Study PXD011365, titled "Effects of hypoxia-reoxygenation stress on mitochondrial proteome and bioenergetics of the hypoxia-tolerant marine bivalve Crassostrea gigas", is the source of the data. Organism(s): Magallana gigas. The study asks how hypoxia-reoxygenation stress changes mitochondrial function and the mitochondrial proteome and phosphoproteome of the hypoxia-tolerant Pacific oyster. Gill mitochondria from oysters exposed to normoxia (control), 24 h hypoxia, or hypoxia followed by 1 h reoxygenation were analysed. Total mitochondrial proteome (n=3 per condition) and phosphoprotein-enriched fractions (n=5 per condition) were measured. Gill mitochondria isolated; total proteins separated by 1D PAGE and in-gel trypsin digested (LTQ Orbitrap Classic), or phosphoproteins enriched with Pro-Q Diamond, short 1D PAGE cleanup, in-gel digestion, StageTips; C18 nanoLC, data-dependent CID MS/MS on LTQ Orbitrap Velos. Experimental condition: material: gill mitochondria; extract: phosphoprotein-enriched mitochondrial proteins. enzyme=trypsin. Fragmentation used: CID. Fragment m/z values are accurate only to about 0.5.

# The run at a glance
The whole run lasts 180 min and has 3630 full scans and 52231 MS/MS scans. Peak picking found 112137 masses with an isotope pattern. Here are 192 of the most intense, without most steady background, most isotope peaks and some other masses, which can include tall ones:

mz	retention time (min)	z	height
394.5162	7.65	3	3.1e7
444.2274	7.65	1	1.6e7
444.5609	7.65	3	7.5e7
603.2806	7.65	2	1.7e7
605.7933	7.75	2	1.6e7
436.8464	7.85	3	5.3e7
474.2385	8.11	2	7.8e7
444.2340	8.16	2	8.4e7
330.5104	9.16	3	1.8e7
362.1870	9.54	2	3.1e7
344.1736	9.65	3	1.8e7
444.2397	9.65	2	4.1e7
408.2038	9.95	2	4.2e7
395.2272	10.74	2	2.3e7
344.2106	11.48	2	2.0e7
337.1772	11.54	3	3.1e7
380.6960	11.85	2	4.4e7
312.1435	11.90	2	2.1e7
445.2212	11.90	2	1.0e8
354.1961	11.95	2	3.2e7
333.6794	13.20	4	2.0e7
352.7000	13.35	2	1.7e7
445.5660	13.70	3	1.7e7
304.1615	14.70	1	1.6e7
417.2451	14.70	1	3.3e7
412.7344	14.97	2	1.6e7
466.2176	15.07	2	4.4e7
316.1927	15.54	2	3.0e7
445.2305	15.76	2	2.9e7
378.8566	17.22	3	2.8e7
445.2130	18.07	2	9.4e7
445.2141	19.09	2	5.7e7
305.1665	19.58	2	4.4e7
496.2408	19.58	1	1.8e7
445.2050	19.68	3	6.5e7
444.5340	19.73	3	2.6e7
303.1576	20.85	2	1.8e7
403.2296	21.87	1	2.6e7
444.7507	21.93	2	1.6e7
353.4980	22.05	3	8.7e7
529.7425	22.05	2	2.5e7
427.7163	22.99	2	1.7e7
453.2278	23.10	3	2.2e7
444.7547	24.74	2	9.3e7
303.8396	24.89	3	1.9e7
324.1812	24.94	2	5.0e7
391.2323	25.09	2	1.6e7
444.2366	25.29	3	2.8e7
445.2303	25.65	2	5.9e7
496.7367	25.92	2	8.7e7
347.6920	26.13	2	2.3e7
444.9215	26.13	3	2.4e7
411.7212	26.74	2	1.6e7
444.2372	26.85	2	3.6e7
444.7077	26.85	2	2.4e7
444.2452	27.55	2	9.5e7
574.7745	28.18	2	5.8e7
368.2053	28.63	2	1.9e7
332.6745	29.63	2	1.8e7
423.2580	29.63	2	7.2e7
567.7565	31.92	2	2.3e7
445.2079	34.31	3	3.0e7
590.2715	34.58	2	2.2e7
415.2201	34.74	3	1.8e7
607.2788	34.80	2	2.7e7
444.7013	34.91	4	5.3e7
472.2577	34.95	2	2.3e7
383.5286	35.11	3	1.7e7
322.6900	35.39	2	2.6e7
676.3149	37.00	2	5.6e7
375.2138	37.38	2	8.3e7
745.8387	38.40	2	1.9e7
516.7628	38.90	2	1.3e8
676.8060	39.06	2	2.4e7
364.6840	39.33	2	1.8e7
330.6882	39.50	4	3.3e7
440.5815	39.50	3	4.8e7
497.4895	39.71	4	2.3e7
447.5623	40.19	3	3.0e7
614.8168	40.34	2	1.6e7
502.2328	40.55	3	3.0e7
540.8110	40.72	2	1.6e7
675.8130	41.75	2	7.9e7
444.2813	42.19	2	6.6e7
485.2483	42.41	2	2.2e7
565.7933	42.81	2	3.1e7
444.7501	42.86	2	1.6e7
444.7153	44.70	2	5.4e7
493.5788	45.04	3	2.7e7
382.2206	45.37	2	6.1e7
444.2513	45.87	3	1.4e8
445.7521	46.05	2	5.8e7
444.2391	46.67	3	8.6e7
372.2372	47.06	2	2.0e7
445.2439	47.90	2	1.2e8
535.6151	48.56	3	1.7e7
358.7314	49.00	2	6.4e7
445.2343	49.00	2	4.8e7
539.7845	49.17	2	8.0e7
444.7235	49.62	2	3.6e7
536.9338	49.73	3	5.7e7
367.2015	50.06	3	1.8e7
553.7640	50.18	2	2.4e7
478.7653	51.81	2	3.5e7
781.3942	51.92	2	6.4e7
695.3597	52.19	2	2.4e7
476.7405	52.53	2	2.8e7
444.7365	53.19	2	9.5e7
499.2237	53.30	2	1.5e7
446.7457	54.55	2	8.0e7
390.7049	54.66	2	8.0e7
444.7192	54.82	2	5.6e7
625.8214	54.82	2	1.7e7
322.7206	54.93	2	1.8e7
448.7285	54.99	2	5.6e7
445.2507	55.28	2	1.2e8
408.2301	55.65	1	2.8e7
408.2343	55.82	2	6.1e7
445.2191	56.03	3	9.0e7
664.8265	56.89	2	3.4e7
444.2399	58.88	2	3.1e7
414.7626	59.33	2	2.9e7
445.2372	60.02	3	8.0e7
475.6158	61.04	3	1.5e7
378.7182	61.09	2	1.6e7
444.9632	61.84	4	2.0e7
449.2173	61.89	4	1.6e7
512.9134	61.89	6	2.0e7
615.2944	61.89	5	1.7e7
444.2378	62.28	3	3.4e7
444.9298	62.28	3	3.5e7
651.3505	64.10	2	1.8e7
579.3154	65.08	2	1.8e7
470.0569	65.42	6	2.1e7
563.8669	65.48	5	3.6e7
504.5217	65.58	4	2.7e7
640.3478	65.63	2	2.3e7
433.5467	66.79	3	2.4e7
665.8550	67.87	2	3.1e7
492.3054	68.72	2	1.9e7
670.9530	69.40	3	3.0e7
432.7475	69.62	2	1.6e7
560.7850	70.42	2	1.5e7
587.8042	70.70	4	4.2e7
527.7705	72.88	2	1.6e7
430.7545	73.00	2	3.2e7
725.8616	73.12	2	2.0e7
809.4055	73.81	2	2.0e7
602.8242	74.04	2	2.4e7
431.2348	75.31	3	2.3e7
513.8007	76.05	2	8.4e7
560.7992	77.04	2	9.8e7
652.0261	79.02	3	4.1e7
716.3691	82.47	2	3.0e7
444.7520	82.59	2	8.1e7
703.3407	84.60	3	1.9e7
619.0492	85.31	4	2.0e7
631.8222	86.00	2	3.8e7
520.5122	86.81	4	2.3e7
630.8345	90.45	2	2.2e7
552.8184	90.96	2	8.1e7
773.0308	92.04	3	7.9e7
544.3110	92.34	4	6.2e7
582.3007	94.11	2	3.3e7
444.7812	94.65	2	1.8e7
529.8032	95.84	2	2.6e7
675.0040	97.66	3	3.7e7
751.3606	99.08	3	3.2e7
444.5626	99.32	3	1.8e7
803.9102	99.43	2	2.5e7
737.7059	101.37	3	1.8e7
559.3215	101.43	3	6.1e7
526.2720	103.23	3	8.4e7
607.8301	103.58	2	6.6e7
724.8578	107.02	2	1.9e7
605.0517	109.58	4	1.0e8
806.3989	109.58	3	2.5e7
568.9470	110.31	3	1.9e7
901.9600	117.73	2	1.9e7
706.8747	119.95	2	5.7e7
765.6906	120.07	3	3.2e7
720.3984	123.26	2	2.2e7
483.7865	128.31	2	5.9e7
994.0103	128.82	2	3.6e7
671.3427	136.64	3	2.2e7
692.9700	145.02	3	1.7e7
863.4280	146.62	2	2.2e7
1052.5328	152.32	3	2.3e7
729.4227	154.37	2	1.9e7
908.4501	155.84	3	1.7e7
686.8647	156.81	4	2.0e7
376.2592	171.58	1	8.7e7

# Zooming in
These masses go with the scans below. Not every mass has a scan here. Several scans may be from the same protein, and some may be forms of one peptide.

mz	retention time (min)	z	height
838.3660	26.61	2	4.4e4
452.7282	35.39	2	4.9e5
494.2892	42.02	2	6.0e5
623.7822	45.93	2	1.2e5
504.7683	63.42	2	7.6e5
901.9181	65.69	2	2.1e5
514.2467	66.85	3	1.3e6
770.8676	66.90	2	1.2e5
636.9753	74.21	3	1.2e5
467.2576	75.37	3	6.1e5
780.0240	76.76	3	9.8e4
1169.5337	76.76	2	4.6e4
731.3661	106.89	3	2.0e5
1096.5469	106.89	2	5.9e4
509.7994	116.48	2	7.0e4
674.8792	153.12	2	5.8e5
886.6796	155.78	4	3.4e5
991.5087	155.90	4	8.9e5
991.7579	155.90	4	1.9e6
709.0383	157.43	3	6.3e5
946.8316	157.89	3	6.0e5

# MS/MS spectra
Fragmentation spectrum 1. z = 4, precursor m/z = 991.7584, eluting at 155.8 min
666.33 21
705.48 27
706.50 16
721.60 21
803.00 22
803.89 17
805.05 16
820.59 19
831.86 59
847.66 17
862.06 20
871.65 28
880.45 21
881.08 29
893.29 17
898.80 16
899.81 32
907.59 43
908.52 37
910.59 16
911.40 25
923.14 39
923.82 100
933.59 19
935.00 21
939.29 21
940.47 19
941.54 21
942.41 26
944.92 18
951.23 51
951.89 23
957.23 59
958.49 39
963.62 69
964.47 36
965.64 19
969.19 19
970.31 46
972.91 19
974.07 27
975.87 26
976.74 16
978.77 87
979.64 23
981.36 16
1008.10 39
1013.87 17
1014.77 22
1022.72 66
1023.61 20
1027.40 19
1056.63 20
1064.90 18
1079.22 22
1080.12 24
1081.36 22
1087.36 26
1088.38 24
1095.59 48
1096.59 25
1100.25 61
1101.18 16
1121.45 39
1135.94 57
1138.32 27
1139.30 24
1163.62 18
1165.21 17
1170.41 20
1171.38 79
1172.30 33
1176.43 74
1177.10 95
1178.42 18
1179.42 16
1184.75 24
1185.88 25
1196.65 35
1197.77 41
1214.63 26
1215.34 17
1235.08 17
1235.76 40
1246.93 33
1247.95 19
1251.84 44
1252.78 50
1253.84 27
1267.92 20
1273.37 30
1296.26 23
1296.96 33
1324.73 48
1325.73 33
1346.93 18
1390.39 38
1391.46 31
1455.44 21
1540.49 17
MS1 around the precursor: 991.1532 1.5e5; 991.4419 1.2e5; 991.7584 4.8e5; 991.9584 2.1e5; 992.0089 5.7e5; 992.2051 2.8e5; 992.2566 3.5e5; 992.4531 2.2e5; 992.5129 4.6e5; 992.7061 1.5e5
Best match: LPLINDGYAVQSTSYALLAHINHFGATTSSDSTSGLIK with an M+1 precursor
Est. probability: 0.85
Next best: other, 0.15
Marked peaks: 666.33 = b6, 705.48 = y7, 706.50 = y7 M+1, 820.59 = y8, 899.81 = b25+++, 907.59 = y9, 1022.72 = y20++, 1056.63 = b10, 1064.90 = b20++, 1079.22 = y21++, 1095.59 = y11, 1096.59 = y11 M+1, 1100.25 = y32+++, 1121.45 = b21++, 1135.94 = y22++, 1171.38 = y23++, 1176.43 = y34+++, 1178.42 = b22++, 1184.75 = b11, 1196.65 = y12, 1197.77 = b35+++, 1246.93 = b23++, 1251.84 = y36+++, 1252.78 = y24++, 1296.26 = y25++, 1324.73 = y14, 1325.73 = y14 M+1, 1346.93 = y26++, 1390.39 = y27++

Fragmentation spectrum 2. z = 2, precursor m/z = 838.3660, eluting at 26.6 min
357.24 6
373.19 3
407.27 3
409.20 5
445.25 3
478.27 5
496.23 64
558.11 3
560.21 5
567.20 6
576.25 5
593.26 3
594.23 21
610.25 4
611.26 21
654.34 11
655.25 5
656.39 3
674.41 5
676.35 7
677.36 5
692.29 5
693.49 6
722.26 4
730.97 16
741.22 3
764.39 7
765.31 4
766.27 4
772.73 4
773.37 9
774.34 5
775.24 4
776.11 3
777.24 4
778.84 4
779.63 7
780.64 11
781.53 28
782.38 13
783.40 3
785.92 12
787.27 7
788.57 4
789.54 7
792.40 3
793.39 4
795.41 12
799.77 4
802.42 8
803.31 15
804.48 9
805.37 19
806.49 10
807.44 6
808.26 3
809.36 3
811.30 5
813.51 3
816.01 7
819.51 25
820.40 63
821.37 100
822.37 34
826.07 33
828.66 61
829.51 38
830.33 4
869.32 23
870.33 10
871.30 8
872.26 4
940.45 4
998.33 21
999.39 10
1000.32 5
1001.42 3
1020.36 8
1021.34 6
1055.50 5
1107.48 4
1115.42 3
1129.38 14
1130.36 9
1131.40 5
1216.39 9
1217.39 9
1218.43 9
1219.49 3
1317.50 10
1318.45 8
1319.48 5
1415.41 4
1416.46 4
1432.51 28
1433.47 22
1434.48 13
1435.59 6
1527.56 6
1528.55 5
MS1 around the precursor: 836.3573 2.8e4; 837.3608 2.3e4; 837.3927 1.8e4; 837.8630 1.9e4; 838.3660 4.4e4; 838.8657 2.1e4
Best match: IKDTSMESQSC[+57.0215]MEK with an M+2 precursor
Est. probability: 0.99
Marked peaks: 357.24 = b3, 407.27 = y3, 567.20 = y4, 654.34 = y5, 655.25 = y5 M+1, 676.35 = b6, 787.27 = b7-H2O, 805.37 = b7, 806.49 = b7 M+1, 828.66 = precursor-H2O++, 869.32 = y7, 870.33 = y7 M+1, 998.33 = y8, 999.39 = y8 M+1, 1020.36 = b9, 1021.34 = b9 M+1, 1107.48 = b10, 1129.38 = y9, 1130.36 = y9 M+1, 1216.39 = y10, 1317.50 = y11, 1318.45 = y11 M+1, 1432.51 = y12, 1433.47 = y12 M+1, 1527.56 = b13, 1528.55 = b13 M+1

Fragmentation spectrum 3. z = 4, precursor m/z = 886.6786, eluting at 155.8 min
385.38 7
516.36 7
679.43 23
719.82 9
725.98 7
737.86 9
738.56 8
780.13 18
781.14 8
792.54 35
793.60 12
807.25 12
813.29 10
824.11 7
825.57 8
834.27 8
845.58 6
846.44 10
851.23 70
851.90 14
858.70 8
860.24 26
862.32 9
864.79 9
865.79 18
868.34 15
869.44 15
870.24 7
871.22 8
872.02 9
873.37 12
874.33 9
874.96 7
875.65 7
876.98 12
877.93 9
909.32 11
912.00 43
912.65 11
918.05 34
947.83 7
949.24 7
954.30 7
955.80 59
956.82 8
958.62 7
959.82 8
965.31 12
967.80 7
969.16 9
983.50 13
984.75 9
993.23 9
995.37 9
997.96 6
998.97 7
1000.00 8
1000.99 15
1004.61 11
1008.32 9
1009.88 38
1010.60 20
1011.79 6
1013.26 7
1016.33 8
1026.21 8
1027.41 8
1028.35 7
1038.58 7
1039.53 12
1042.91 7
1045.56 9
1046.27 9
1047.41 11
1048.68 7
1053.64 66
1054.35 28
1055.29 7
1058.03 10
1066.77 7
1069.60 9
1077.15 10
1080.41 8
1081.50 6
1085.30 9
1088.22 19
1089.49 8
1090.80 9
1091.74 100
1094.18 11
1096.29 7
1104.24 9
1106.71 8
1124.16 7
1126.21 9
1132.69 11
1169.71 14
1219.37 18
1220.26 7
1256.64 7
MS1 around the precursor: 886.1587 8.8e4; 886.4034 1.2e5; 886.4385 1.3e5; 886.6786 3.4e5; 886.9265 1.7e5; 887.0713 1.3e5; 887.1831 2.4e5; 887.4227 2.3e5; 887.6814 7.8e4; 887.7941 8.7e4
Best match: TKPEHYFSDDEIRENPSEYVNTVLYMLPR with an M+1 precursor
Est. probability: 0.85
Next best: other, 0.15
Marked peaks: 385.38 = y3, 516.36 = y4, 679.43 = y5, 792.54 = y6, 793.60 = y6 M+1, 851.23 = b21+++, 918.05 = b23+++, 955.80 = b24+++, 1009.88 = b25+++, 1053.64 = b26+++, 1088.22 = b18++, 1106.71 = y9, 1169.71 = b19++, 1219.37 = b20++ or y20++

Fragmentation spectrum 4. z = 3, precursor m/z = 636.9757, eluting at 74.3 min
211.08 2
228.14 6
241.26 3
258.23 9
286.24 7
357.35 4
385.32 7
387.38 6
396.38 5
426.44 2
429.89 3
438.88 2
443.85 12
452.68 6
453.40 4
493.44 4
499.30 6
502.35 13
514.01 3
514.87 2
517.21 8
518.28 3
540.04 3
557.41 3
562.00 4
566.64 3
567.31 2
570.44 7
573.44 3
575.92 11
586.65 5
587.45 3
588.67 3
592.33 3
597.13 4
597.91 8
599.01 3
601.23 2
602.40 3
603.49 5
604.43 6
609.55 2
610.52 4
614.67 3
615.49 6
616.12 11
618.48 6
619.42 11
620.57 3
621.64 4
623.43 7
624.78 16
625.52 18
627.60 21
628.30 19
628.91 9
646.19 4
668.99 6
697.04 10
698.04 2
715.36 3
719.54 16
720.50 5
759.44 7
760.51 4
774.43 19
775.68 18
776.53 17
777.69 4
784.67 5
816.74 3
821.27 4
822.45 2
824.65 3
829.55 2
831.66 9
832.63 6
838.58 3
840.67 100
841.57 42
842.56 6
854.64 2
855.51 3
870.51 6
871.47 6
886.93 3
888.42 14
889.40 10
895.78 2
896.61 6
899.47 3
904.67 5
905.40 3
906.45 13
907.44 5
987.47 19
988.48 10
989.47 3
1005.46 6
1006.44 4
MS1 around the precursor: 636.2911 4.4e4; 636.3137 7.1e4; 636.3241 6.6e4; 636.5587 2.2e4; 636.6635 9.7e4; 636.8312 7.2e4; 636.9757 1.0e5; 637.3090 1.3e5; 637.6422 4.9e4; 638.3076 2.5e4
Best match: HN[+0.9840]GDHQTIVFLEPGESK
Est. probability: 0.80
Next best: other, 0.20
Marked peaks: 443.85 = b8-H2O++, 502.35 = b9++, 517.21 = y5, 518.28 = y5 M+1, 575.92 = b10++, 628.30 = y6-H2O, 697.04 = b12++, 759.44 = y7, 760.51 = y7 M+1, 888.42 = y8-H2O, 906.45 = y8, 907.44 = y8 M+1, 987.47 = y9-H2O, 988.48 = y9-H2O M+1, 1005.46 = y9, 1006.44 = y9 M+1

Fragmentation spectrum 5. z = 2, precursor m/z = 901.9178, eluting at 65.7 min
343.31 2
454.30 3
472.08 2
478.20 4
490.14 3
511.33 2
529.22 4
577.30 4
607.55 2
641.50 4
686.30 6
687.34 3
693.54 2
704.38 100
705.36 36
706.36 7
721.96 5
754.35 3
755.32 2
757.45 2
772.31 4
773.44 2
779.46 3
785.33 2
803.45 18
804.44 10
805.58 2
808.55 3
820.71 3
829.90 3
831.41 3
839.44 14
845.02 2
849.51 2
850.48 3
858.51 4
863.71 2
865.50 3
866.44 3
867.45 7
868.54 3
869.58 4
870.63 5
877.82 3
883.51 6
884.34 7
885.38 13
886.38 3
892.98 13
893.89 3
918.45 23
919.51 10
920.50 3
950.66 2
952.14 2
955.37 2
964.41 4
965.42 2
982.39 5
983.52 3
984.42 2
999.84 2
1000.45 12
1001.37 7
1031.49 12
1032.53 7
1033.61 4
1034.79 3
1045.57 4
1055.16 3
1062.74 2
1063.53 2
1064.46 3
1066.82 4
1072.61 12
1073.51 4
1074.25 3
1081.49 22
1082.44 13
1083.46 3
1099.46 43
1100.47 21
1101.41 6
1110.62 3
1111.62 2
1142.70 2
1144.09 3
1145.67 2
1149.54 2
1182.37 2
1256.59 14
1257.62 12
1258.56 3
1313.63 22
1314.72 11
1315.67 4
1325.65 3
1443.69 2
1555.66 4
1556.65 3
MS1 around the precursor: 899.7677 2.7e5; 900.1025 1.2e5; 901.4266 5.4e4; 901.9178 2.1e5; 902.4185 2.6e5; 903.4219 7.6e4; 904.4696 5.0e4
Best match: SGTDEGPQLDVPETETK
Est. probability: 0.99
Marked peaks: 472.08 = b5-H2O, 478.20 = y4, 490.14 = b5, 529.22 = b6-H2O, 686.30 = y6-H2O, 704.38 = y6, 705.36 = y6 M+1, 754.35 = b8-H2O, 772.31 = b8, 773.44 = b8 M+1, 803.45 = y7, 804.44 = y7 M+1, 829.90 = y15++, 867.45 = b9-H2O, 868.54 = b9-H2O M+1, 885.38 = b9, 886.38 = b9 M+1, 892.98 = precursor-H2O++, 918.45 = y8, 919.51 = y8 M+1, 982.39 = b10-H2O, 1000.45 = b10, 1001.37 = b10 M+1, 1031.49 = y9, 1032.53 = y9 M+1, 1081.49 = b11-H2O, 1099.46 = b11, 1100.47 = b11 M+1, 1256.59 = y11, 1257.62 = y11 M+1, 1313.63 = y12, 1314.72 = y12 M+1, 1325.65 = b13, 1555.66 = b15, 1556.65 = b15 M+1

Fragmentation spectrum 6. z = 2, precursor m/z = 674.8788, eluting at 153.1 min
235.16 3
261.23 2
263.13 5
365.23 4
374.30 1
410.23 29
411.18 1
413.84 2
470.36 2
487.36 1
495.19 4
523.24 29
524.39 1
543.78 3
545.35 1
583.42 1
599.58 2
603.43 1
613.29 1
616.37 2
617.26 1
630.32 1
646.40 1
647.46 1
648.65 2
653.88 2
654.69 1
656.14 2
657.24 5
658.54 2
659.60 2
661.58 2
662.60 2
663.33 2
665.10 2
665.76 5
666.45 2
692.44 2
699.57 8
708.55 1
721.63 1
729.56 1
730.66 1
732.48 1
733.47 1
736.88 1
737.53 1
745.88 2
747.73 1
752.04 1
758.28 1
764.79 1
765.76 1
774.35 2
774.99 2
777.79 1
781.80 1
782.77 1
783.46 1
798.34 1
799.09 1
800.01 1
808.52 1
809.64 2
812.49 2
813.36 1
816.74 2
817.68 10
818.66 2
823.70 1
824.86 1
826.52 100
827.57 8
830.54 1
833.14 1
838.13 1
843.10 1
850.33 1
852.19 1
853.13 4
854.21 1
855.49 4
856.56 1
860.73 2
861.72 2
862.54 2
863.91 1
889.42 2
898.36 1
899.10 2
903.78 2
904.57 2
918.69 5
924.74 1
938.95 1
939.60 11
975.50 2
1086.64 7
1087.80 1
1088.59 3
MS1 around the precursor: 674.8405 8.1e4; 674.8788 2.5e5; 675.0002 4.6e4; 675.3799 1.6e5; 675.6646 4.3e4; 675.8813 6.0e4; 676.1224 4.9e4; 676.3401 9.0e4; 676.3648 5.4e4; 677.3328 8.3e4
Best match: DFFIPLELINK
Est. probability: 0.99
Marked peaks: 235.16 = a2, 263.13 = b2, 365.23 = y6++, 410.23 = b3, 411.18 = b3 M+1, 495.19 = a4, 523.24 = b4, 524.39 = b4 M+1, 543.78 = y9++, 616.37 = y5, 617.26 = y5 M+1, 826.52 = y7, 827.57 = y7 M+1, 862.54 = b7, 939.60 = y8, 1086.64 = y9, 1087.80 = y9 M+1, 1088.59 = b9

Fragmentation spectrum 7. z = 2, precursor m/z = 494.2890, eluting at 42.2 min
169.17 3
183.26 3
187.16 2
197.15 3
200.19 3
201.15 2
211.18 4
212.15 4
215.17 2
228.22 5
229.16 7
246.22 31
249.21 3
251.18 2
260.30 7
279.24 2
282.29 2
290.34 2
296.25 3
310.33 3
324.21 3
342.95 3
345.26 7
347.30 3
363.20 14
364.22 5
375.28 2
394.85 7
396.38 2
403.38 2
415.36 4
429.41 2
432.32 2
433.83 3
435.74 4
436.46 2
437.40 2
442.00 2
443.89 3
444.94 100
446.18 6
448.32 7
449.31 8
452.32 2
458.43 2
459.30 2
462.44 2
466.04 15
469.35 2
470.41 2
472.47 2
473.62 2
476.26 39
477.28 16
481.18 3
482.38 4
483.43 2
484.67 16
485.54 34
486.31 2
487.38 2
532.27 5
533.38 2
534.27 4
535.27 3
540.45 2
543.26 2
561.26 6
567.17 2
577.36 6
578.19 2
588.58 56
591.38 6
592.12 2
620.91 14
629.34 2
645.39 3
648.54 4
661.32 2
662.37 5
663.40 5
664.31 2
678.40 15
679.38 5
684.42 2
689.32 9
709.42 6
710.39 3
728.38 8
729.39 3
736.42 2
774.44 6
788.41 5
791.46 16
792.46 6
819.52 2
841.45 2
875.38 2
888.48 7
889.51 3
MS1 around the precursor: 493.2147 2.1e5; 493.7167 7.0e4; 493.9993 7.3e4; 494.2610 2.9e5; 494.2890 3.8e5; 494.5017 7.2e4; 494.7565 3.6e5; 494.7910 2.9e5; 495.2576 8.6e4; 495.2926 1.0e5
Best match: VPITSTELK
Est. probability: 0.98
Marked peaks: 169.17 = a2, 197.15 = b2, 260.30 = y2, 282.29 = a3, 310.33 = b3, 444.94 = y8++, 485.54 = precursor-H2O++, 577.36 = y5, 578.19 = y5 M+1, 678.40 = y6, 679.38 = y6 M+1, 728.38 = b7, 729.39 = b7 M+1, 774.44 = y7-NH3, 791.46 = y7, 792.46 = y7 M+1, 888.48 = y8, 889.51 = y8 M+1

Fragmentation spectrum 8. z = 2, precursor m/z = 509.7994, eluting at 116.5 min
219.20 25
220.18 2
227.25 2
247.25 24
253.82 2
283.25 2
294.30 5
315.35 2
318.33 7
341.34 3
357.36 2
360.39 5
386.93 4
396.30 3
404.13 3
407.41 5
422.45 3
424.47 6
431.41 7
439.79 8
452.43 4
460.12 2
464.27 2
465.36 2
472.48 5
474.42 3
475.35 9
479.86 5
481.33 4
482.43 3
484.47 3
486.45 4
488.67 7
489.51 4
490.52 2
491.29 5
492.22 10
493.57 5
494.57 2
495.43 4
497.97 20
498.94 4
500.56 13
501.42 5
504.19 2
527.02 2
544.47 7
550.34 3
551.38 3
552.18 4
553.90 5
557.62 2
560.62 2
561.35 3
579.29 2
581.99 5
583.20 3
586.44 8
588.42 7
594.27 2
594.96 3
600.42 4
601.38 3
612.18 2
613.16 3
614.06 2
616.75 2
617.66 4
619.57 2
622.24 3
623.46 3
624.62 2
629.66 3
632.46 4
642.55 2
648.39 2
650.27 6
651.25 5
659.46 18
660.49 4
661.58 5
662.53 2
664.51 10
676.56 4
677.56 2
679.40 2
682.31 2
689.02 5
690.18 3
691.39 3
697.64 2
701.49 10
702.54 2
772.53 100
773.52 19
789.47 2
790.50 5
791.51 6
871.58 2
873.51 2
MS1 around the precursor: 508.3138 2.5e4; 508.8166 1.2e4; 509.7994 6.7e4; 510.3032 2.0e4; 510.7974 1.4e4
Best match: FVLDILGNK
Est. probability: 0.99
Marked peaks: 219.20 = a2, 247.25 = b2, 318.33 = y3, 360.39 = b3, 431.41 = y4, 475.35 = b4, 544.47 = y5, 588.42 = b5, 659.46 = y6, 660.49 = y6 M+1, 701.49 = b6, 702.54 = b6 M+1, 772.53 = y7, 773.52 = y7 M+1, 871.58 = y8

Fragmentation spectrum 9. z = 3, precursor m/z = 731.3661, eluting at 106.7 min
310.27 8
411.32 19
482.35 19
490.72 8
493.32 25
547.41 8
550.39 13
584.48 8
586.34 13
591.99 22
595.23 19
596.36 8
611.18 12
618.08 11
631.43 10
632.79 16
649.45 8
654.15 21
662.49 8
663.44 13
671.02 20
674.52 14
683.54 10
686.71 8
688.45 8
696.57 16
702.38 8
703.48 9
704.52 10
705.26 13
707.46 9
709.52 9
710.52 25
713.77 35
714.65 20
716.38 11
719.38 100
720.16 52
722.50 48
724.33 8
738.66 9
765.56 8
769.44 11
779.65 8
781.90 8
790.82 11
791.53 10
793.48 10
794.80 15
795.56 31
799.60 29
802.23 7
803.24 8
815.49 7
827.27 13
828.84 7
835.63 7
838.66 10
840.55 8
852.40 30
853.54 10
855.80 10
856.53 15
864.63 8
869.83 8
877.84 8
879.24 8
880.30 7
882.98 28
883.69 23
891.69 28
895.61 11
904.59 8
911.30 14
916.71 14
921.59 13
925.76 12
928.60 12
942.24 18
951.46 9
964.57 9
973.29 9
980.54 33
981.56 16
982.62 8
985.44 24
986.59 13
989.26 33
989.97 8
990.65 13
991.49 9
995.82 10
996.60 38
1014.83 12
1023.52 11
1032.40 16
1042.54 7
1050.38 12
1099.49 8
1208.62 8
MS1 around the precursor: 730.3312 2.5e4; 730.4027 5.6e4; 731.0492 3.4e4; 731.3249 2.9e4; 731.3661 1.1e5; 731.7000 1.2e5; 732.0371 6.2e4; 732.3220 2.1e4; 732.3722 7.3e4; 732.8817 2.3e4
Best match: LTQNEDNLNGLQQELATYK
Est. probability: 0.99
Marked peaks: 310.27 = y2, 411.32 = y3, 482.35 = y4, 547.41 = y9++, 550.39 = b10++, 586.34 = b5, 595.23 = y5, 596.36 = y5 M+1, 632.79 = y11++, 671.02 = b12++, 724.33 = y6, 799.60 = b14++, 815.49 = b7, 852.40 = y7, 853.54 = y7 M+1, 891.69 = b16++, 925.76 = y16++, 928.60 = b8, 942.24 = b17++, 980.54 = y8, 981.56 = y8 M+1, 989.26 = y17++, 1023.52 = b18++, 1042.54 = b9, 1099.49 = b10

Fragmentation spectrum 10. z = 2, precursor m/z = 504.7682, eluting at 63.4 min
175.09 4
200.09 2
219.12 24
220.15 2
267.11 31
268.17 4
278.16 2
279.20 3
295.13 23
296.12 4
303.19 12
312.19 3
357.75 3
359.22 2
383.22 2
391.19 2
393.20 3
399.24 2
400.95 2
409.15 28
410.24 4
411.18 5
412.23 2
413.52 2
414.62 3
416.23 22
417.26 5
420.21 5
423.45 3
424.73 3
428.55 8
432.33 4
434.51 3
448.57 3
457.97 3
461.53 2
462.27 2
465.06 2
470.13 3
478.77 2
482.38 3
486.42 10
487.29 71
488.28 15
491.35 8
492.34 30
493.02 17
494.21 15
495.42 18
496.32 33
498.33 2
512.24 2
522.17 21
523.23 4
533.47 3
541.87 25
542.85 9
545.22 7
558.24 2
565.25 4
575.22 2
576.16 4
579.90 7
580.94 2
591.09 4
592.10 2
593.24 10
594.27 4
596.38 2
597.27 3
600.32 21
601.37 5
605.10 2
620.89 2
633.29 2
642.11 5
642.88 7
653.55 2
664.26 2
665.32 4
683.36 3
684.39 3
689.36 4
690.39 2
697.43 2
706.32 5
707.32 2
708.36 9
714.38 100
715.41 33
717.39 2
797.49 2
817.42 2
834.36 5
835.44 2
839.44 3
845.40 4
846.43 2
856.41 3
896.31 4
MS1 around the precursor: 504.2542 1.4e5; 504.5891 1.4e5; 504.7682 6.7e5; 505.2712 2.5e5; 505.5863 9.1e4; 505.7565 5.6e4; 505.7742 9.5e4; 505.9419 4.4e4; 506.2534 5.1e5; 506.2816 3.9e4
Best match: YMNIALQR
Est. probability: 0.99
Marked peaks: 175.09 = y1, 267.11 = a2, 295.13 = b2, 303.19 = y2, 391.19 = b3-H2O, 409.15 = b3, 410.24 = b3 M+1, 416.23 = y3, 417.26 = y3 M+1, 487.29 = y4, 488.28 = y4 M+1, 522.17 = b4, 523.23 = b4 M+1, 575.22 = b5-H2O, 593.24 = b5, 594.27 = b5 M+1, 600.32 = y5, 601.37 = y5 M+1, 689.36 = b6-NH3, 690.39 = b6-NH3 M+1, 706.32 = b6, 707.32 = b6 M+1, 714.38 = y6, 715.41 = y6 M+1, 817.42 = b7-NH3, 834.36 = b7, 835.44 = b7 M+1, 845.40 = y7, 846.43 = y7 M+1

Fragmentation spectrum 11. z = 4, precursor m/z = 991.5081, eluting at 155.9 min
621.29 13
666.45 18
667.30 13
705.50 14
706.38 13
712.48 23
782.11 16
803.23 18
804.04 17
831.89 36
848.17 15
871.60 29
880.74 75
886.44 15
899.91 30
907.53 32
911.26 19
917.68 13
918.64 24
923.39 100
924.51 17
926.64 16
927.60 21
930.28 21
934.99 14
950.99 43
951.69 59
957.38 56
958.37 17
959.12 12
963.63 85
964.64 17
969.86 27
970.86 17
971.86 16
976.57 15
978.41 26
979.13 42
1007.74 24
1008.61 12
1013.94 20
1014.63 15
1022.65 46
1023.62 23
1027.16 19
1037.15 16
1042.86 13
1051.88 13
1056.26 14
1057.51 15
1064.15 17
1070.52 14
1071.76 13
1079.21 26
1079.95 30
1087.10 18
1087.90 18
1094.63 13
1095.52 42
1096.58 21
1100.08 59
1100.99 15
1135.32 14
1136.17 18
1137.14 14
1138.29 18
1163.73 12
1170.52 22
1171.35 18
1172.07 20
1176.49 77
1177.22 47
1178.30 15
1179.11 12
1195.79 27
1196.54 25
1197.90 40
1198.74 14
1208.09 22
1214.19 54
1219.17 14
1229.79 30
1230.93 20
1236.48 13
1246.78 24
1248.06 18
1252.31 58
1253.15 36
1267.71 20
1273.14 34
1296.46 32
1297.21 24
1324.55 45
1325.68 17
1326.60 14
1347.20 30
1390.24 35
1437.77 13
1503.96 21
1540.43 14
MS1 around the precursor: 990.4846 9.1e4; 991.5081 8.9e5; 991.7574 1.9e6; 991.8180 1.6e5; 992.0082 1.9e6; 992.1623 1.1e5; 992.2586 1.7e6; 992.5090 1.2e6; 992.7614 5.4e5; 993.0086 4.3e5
Best match: LPLINDGYAVQSTSYALLAHINHFGATTSSDSTSGLIK
Est. probability: 0.99
Marked peaks: 666.45 = b6, 705.50 = y7, 880.74 = b24+++, 886.44 = b8, 907.53 = y9, 923.39 = b26+++, 957.38 = b9, 958.37 = b9 M+1, 1022.65 = y20++, 1079.21 = y21++, 1095.52 = y11, 1096.58 = y11 M+1, 1100.08 = y32+++, 1176.49 = y34+++, 1196.54 = y12, 1197.90 = b35+++, 1214.19 = y35+++, 1246.78 = b23++, 1267.71 = y13, 1273.14 = b37+++, 1296.46 = y25++, 1324.55 = y14, 1325.68 = y14 M+1, 1390.24 = y27++, 1503.96 = y29++

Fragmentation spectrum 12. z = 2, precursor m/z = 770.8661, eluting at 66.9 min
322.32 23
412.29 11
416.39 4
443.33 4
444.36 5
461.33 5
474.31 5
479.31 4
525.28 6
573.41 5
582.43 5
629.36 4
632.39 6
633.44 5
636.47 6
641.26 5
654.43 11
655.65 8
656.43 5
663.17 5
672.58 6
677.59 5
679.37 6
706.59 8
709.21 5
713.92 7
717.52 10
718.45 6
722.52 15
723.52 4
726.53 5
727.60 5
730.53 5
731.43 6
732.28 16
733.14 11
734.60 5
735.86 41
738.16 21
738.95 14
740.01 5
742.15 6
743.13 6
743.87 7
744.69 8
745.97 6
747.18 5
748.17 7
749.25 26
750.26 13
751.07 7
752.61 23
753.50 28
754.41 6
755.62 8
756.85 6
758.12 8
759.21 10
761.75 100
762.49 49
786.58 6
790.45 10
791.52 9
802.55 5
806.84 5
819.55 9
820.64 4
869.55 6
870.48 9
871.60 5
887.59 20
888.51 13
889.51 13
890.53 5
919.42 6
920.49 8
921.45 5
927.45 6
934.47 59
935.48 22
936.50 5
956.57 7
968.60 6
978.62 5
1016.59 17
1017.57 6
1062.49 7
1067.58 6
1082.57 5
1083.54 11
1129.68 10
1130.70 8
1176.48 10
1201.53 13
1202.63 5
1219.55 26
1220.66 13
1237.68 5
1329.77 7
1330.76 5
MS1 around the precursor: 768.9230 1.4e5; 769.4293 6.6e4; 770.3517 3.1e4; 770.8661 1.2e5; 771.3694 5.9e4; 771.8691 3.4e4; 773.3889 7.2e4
Best match: ETFTKPDGEVDFR
Est. probability: 0.99
Marked peaks: 322.32 = y2, 461.33 = b4-H2O, 479.31 = b4, 722.52 = y6, 723.52 = y6 M+1, 761.75 = precursor-H2O++, 819.55 = b7, 820.64 = b7 M+1, 934.47 = y8, 935.48 = y8 M+1, 1062.49 = y9, 1201.53 = b11-H2O, 1219.55 = b11, 1220.66 = b11 M+1

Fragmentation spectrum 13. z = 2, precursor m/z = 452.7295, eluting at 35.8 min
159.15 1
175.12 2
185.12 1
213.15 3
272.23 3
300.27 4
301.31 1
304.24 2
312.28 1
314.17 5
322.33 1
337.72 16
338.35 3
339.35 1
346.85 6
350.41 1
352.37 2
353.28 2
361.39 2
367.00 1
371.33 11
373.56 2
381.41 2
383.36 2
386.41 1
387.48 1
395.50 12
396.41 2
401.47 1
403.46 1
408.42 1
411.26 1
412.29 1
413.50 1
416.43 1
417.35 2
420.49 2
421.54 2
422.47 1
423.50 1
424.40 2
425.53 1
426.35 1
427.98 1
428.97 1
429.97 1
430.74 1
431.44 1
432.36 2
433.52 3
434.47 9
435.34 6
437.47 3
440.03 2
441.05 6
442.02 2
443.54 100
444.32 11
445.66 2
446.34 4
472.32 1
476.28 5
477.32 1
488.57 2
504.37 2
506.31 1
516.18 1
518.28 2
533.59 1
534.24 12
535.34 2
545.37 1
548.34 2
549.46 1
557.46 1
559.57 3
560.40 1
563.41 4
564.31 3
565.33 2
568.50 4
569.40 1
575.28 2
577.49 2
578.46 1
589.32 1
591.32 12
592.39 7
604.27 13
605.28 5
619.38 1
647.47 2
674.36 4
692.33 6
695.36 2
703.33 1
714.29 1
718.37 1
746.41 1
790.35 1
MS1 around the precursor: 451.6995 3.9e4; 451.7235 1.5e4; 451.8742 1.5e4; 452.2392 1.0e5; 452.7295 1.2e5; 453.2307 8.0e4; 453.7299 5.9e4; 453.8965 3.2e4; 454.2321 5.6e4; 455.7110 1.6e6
Best match: DPTGYPVR
Est. probability: 0.99
Marked peaks: 213.15 = b2, 314.17 = b3, 337.72 = y6-H2O++, 346.85 = y6++, 371.33 = y3, 395.50 = y7++, 443.54 = precursor-H2O++, 534.24 = b5 or y4, 591.32 = y5, 674.36 = y6-H2O, 692.33 = y6

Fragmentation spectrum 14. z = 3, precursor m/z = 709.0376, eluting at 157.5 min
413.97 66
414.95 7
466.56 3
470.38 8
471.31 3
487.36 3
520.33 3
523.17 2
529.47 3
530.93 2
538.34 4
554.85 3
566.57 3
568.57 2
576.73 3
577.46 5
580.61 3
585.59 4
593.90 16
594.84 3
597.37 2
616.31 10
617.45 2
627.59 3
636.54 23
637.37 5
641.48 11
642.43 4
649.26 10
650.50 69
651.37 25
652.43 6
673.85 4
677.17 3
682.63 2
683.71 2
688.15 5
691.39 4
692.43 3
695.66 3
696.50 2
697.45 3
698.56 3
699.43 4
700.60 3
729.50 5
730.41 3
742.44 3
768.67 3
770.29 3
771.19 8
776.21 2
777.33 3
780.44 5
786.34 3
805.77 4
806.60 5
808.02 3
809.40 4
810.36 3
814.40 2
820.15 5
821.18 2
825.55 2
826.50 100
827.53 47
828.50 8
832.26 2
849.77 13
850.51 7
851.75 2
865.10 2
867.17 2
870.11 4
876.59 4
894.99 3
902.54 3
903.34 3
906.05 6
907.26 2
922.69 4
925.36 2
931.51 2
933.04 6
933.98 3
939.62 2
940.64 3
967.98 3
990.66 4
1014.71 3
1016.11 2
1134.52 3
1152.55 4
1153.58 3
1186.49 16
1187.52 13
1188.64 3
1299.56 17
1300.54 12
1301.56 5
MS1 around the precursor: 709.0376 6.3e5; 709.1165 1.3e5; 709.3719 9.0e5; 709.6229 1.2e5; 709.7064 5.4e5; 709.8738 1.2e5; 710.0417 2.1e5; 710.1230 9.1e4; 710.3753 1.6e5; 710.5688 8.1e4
Compared with scan 6, this peptide measures about 776.35 Da heavier. The peaks in common include that scan's y5, y7 and y8. Shifted by that mass: that scan's b3 to 1186.49 (b9 here), b4 to 1299.56 (b10 here).
Best match: FGEWEKDFFIPLELINK
Est. probability: 0.99
Marked peaks: 413.97 = y7++, 470.38 = y8++, 487.36 = y4, 593.90 = b9++, 616.31 = y5, 641.48 = b10-H2O++, 649.26 = b5, 650.50 = b10++, 729.50 = y6, 730.41 = y6 M+1, 777.33 = b6, 826.50 = y7, 827.53 = y7 M+1, 939.62 = y8, 1186.49 = b9, 1187.52 = b9 M+1, 1299.56 = b10, 1300.54 = b10 M+1

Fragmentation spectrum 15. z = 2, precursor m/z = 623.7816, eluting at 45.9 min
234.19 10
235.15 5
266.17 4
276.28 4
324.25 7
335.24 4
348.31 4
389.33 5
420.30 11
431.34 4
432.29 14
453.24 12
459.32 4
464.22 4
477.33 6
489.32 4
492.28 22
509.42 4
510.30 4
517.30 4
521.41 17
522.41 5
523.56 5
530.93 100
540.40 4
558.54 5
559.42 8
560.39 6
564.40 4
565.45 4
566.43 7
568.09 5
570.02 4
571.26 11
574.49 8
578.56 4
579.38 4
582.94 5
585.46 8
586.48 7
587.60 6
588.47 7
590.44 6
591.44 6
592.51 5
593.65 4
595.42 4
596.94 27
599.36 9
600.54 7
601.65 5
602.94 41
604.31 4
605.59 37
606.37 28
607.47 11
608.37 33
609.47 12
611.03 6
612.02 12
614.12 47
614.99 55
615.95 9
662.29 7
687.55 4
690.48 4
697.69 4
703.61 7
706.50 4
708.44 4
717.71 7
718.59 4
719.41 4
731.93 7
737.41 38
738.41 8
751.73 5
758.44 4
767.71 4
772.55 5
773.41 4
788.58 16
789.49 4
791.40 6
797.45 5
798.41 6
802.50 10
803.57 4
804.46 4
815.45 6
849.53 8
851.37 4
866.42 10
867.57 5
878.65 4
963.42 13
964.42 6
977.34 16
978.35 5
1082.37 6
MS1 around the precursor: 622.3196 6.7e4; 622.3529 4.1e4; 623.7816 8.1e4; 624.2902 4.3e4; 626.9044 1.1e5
Best match: EGPPEESTWSK
Est. probability: 0.99
Marked peaks: 234.19 = y2, 266.17 = b3-H2O, 420.30 = y3, 492.28 = b5-H2O, 510.30 = b5, 521.41 = y4, 522.41 = y4 M+1, 530.93 = y9++, 590.44 = y5-H2O, 608.37 = y5, 609.47 = y5 M+1, 614.99 = precursor-H2O++, 708.44 = b7-H2O, 719.41 = y6-H2O, 737.41 = y6, 738.41 = y6 M+1, 866.42 = y7, 867.57 = y7 M+1, 963.42 = y8, 964.42 = y8 M+1

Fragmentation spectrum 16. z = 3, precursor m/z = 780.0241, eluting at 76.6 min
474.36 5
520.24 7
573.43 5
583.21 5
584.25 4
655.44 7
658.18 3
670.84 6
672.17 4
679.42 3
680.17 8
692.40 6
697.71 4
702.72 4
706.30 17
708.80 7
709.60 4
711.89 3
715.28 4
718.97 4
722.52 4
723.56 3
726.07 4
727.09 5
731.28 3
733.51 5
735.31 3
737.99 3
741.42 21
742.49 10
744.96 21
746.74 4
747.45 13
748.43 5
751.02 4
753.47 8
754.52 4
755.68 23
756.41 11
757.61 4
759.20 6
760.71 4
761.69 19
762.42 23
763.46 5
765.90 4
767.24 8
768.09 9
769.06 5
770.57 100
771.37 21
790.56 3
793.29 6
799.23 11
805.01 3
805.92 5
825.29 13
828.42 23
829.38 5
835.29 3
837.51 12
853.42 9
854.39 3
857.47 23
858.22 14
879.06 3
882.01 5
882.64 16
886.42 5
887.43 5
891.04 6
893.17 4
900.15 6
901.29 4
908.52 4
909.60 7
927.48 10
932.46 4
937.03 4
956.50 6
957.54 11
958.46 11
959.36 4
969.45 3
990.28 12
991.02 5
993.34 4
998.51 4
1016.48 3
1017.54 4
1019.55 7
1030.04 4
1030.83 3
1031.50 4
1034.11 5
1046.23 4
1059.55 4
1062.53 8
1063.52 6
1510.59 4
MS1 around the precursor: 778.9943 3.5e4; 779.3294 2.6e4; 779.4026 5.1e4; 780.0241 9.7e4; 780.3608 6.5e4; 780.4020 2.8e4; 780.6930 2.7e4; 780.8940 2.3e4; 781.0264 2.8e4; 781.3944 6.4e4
Best match: NYSTGPGETTSNMAVSPDGLSPR
Est. probability: 0.90
Marked peaks: 706.30 = b14++, 741.42 = y7, 742.49 = y7 M+1, 755.68 = b15++, 767.24 = y15++, 799.23 = b16++, 828.42 = y8, 829.38 = y8 M+1, 908.52 = y18++, 927.48 = y9, 937.03 = y19++, 990.28 = b10-H2O or b20++, 998.51 = y10, 1510.59 = b15

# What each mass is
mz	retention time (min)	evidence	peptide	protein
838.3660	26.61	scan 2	IKDTSMESQSC[+57.0215]MEK with an M+2 precursor	CD109 antigen (K1QTV1)
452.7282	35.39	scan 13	DPTGYPVR	CD109 antigen (K1QTV1)
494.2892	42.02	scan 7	VPITSTELK	CD109 antigen (K1QTV1)
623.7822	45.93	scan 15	EGPPEESTWSK	Hypoxia up-regulated protein 1 (K1QBF7)
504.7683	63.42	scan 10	YMNIALQR	CD109 antigen (K1QTV1)
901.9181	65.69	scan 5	SGTDEGPQLDVPETETK	Hypoxia up-regulated protein 1 (K1QBF7)
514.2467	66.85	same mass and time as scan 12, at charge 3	ETFTKPDGEVDFR	CD109 antigen (K1QTV1)
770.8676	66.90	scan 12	ETFTKPDGEVDFR	CD109 antigen (K1QTV1)
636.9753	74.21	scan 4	HN[+0.9840]GDHQTIVFLEPGESK (uncertain)	CD109 antigen (K1QTV1), if the peptide is right
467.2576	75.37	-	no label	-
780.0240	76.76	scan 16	NYSTGPGETTSNMAVSPDGLSPR	Acyl-CoA dehydrogenase family member 10 (K1PQB4)
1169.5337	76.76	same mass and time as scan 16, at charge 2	NYSTGPGETTSNMAVSPDGLSPR	Acyl-CoA dehydrogenase family member 10 (K1PQB4)
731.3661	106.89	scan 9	LTQNEDNLNGLQQELATYK	Golgi membrane protein 1 (K1R065)
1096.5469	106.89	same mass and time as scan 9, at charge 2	LTQNEDNLNGLQQELATYK	Golgi membrane protein 1 (K1R065)
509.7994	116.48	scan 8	FVLDILGNK	FAD-binding PCMH-type domain-containing protein (A0A8W8N626)
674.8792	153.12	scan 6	DFFIPLELINK	CD109 antigen (K1QTV1)
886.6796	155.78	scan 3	TKPEHYFSDDEIRENPSEYVNTVLYMLPR with an M+1 precursor	CD109 antigen (K1QTV1)
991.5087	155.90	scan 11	LPLINDGYAVQSTSYALLAHINHFGATTSSDSTSGLIK	CD109 antigen (K1QTV1)
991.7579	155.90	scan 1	LPLINDGYAVQSTSYALLAHINHFGATTSSDSTSGLIK with an M+1 precursor	CD109 antigen (K1QTV1)
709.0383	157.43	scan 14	FGEWEKDFFIPLELINK	CD109 antigen (K1QTV1)
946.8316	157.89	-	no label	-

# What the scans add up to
- Scans 1, 2, 3, 6, 7, 10, 11, 12, 13 and 14: 9 peptides of CD109 antigen (CGI_10023706, K1QTV1, Magallana gigas). These scans cover residues 579-586, 1084-1092, 1165-1177, 1448-1455, 1492-1508, 1567-1580 and 1629-1695 of its 1997 residues. Scan 4 may belong here too.
- Scans 5 and 15: 2 peptides of Hypoxia up-regulated protein 1 (CGI_10027129, K1QBF7, Magallana gigas). These scans cover residues 568-578 and 951-967 of its 1022 residues.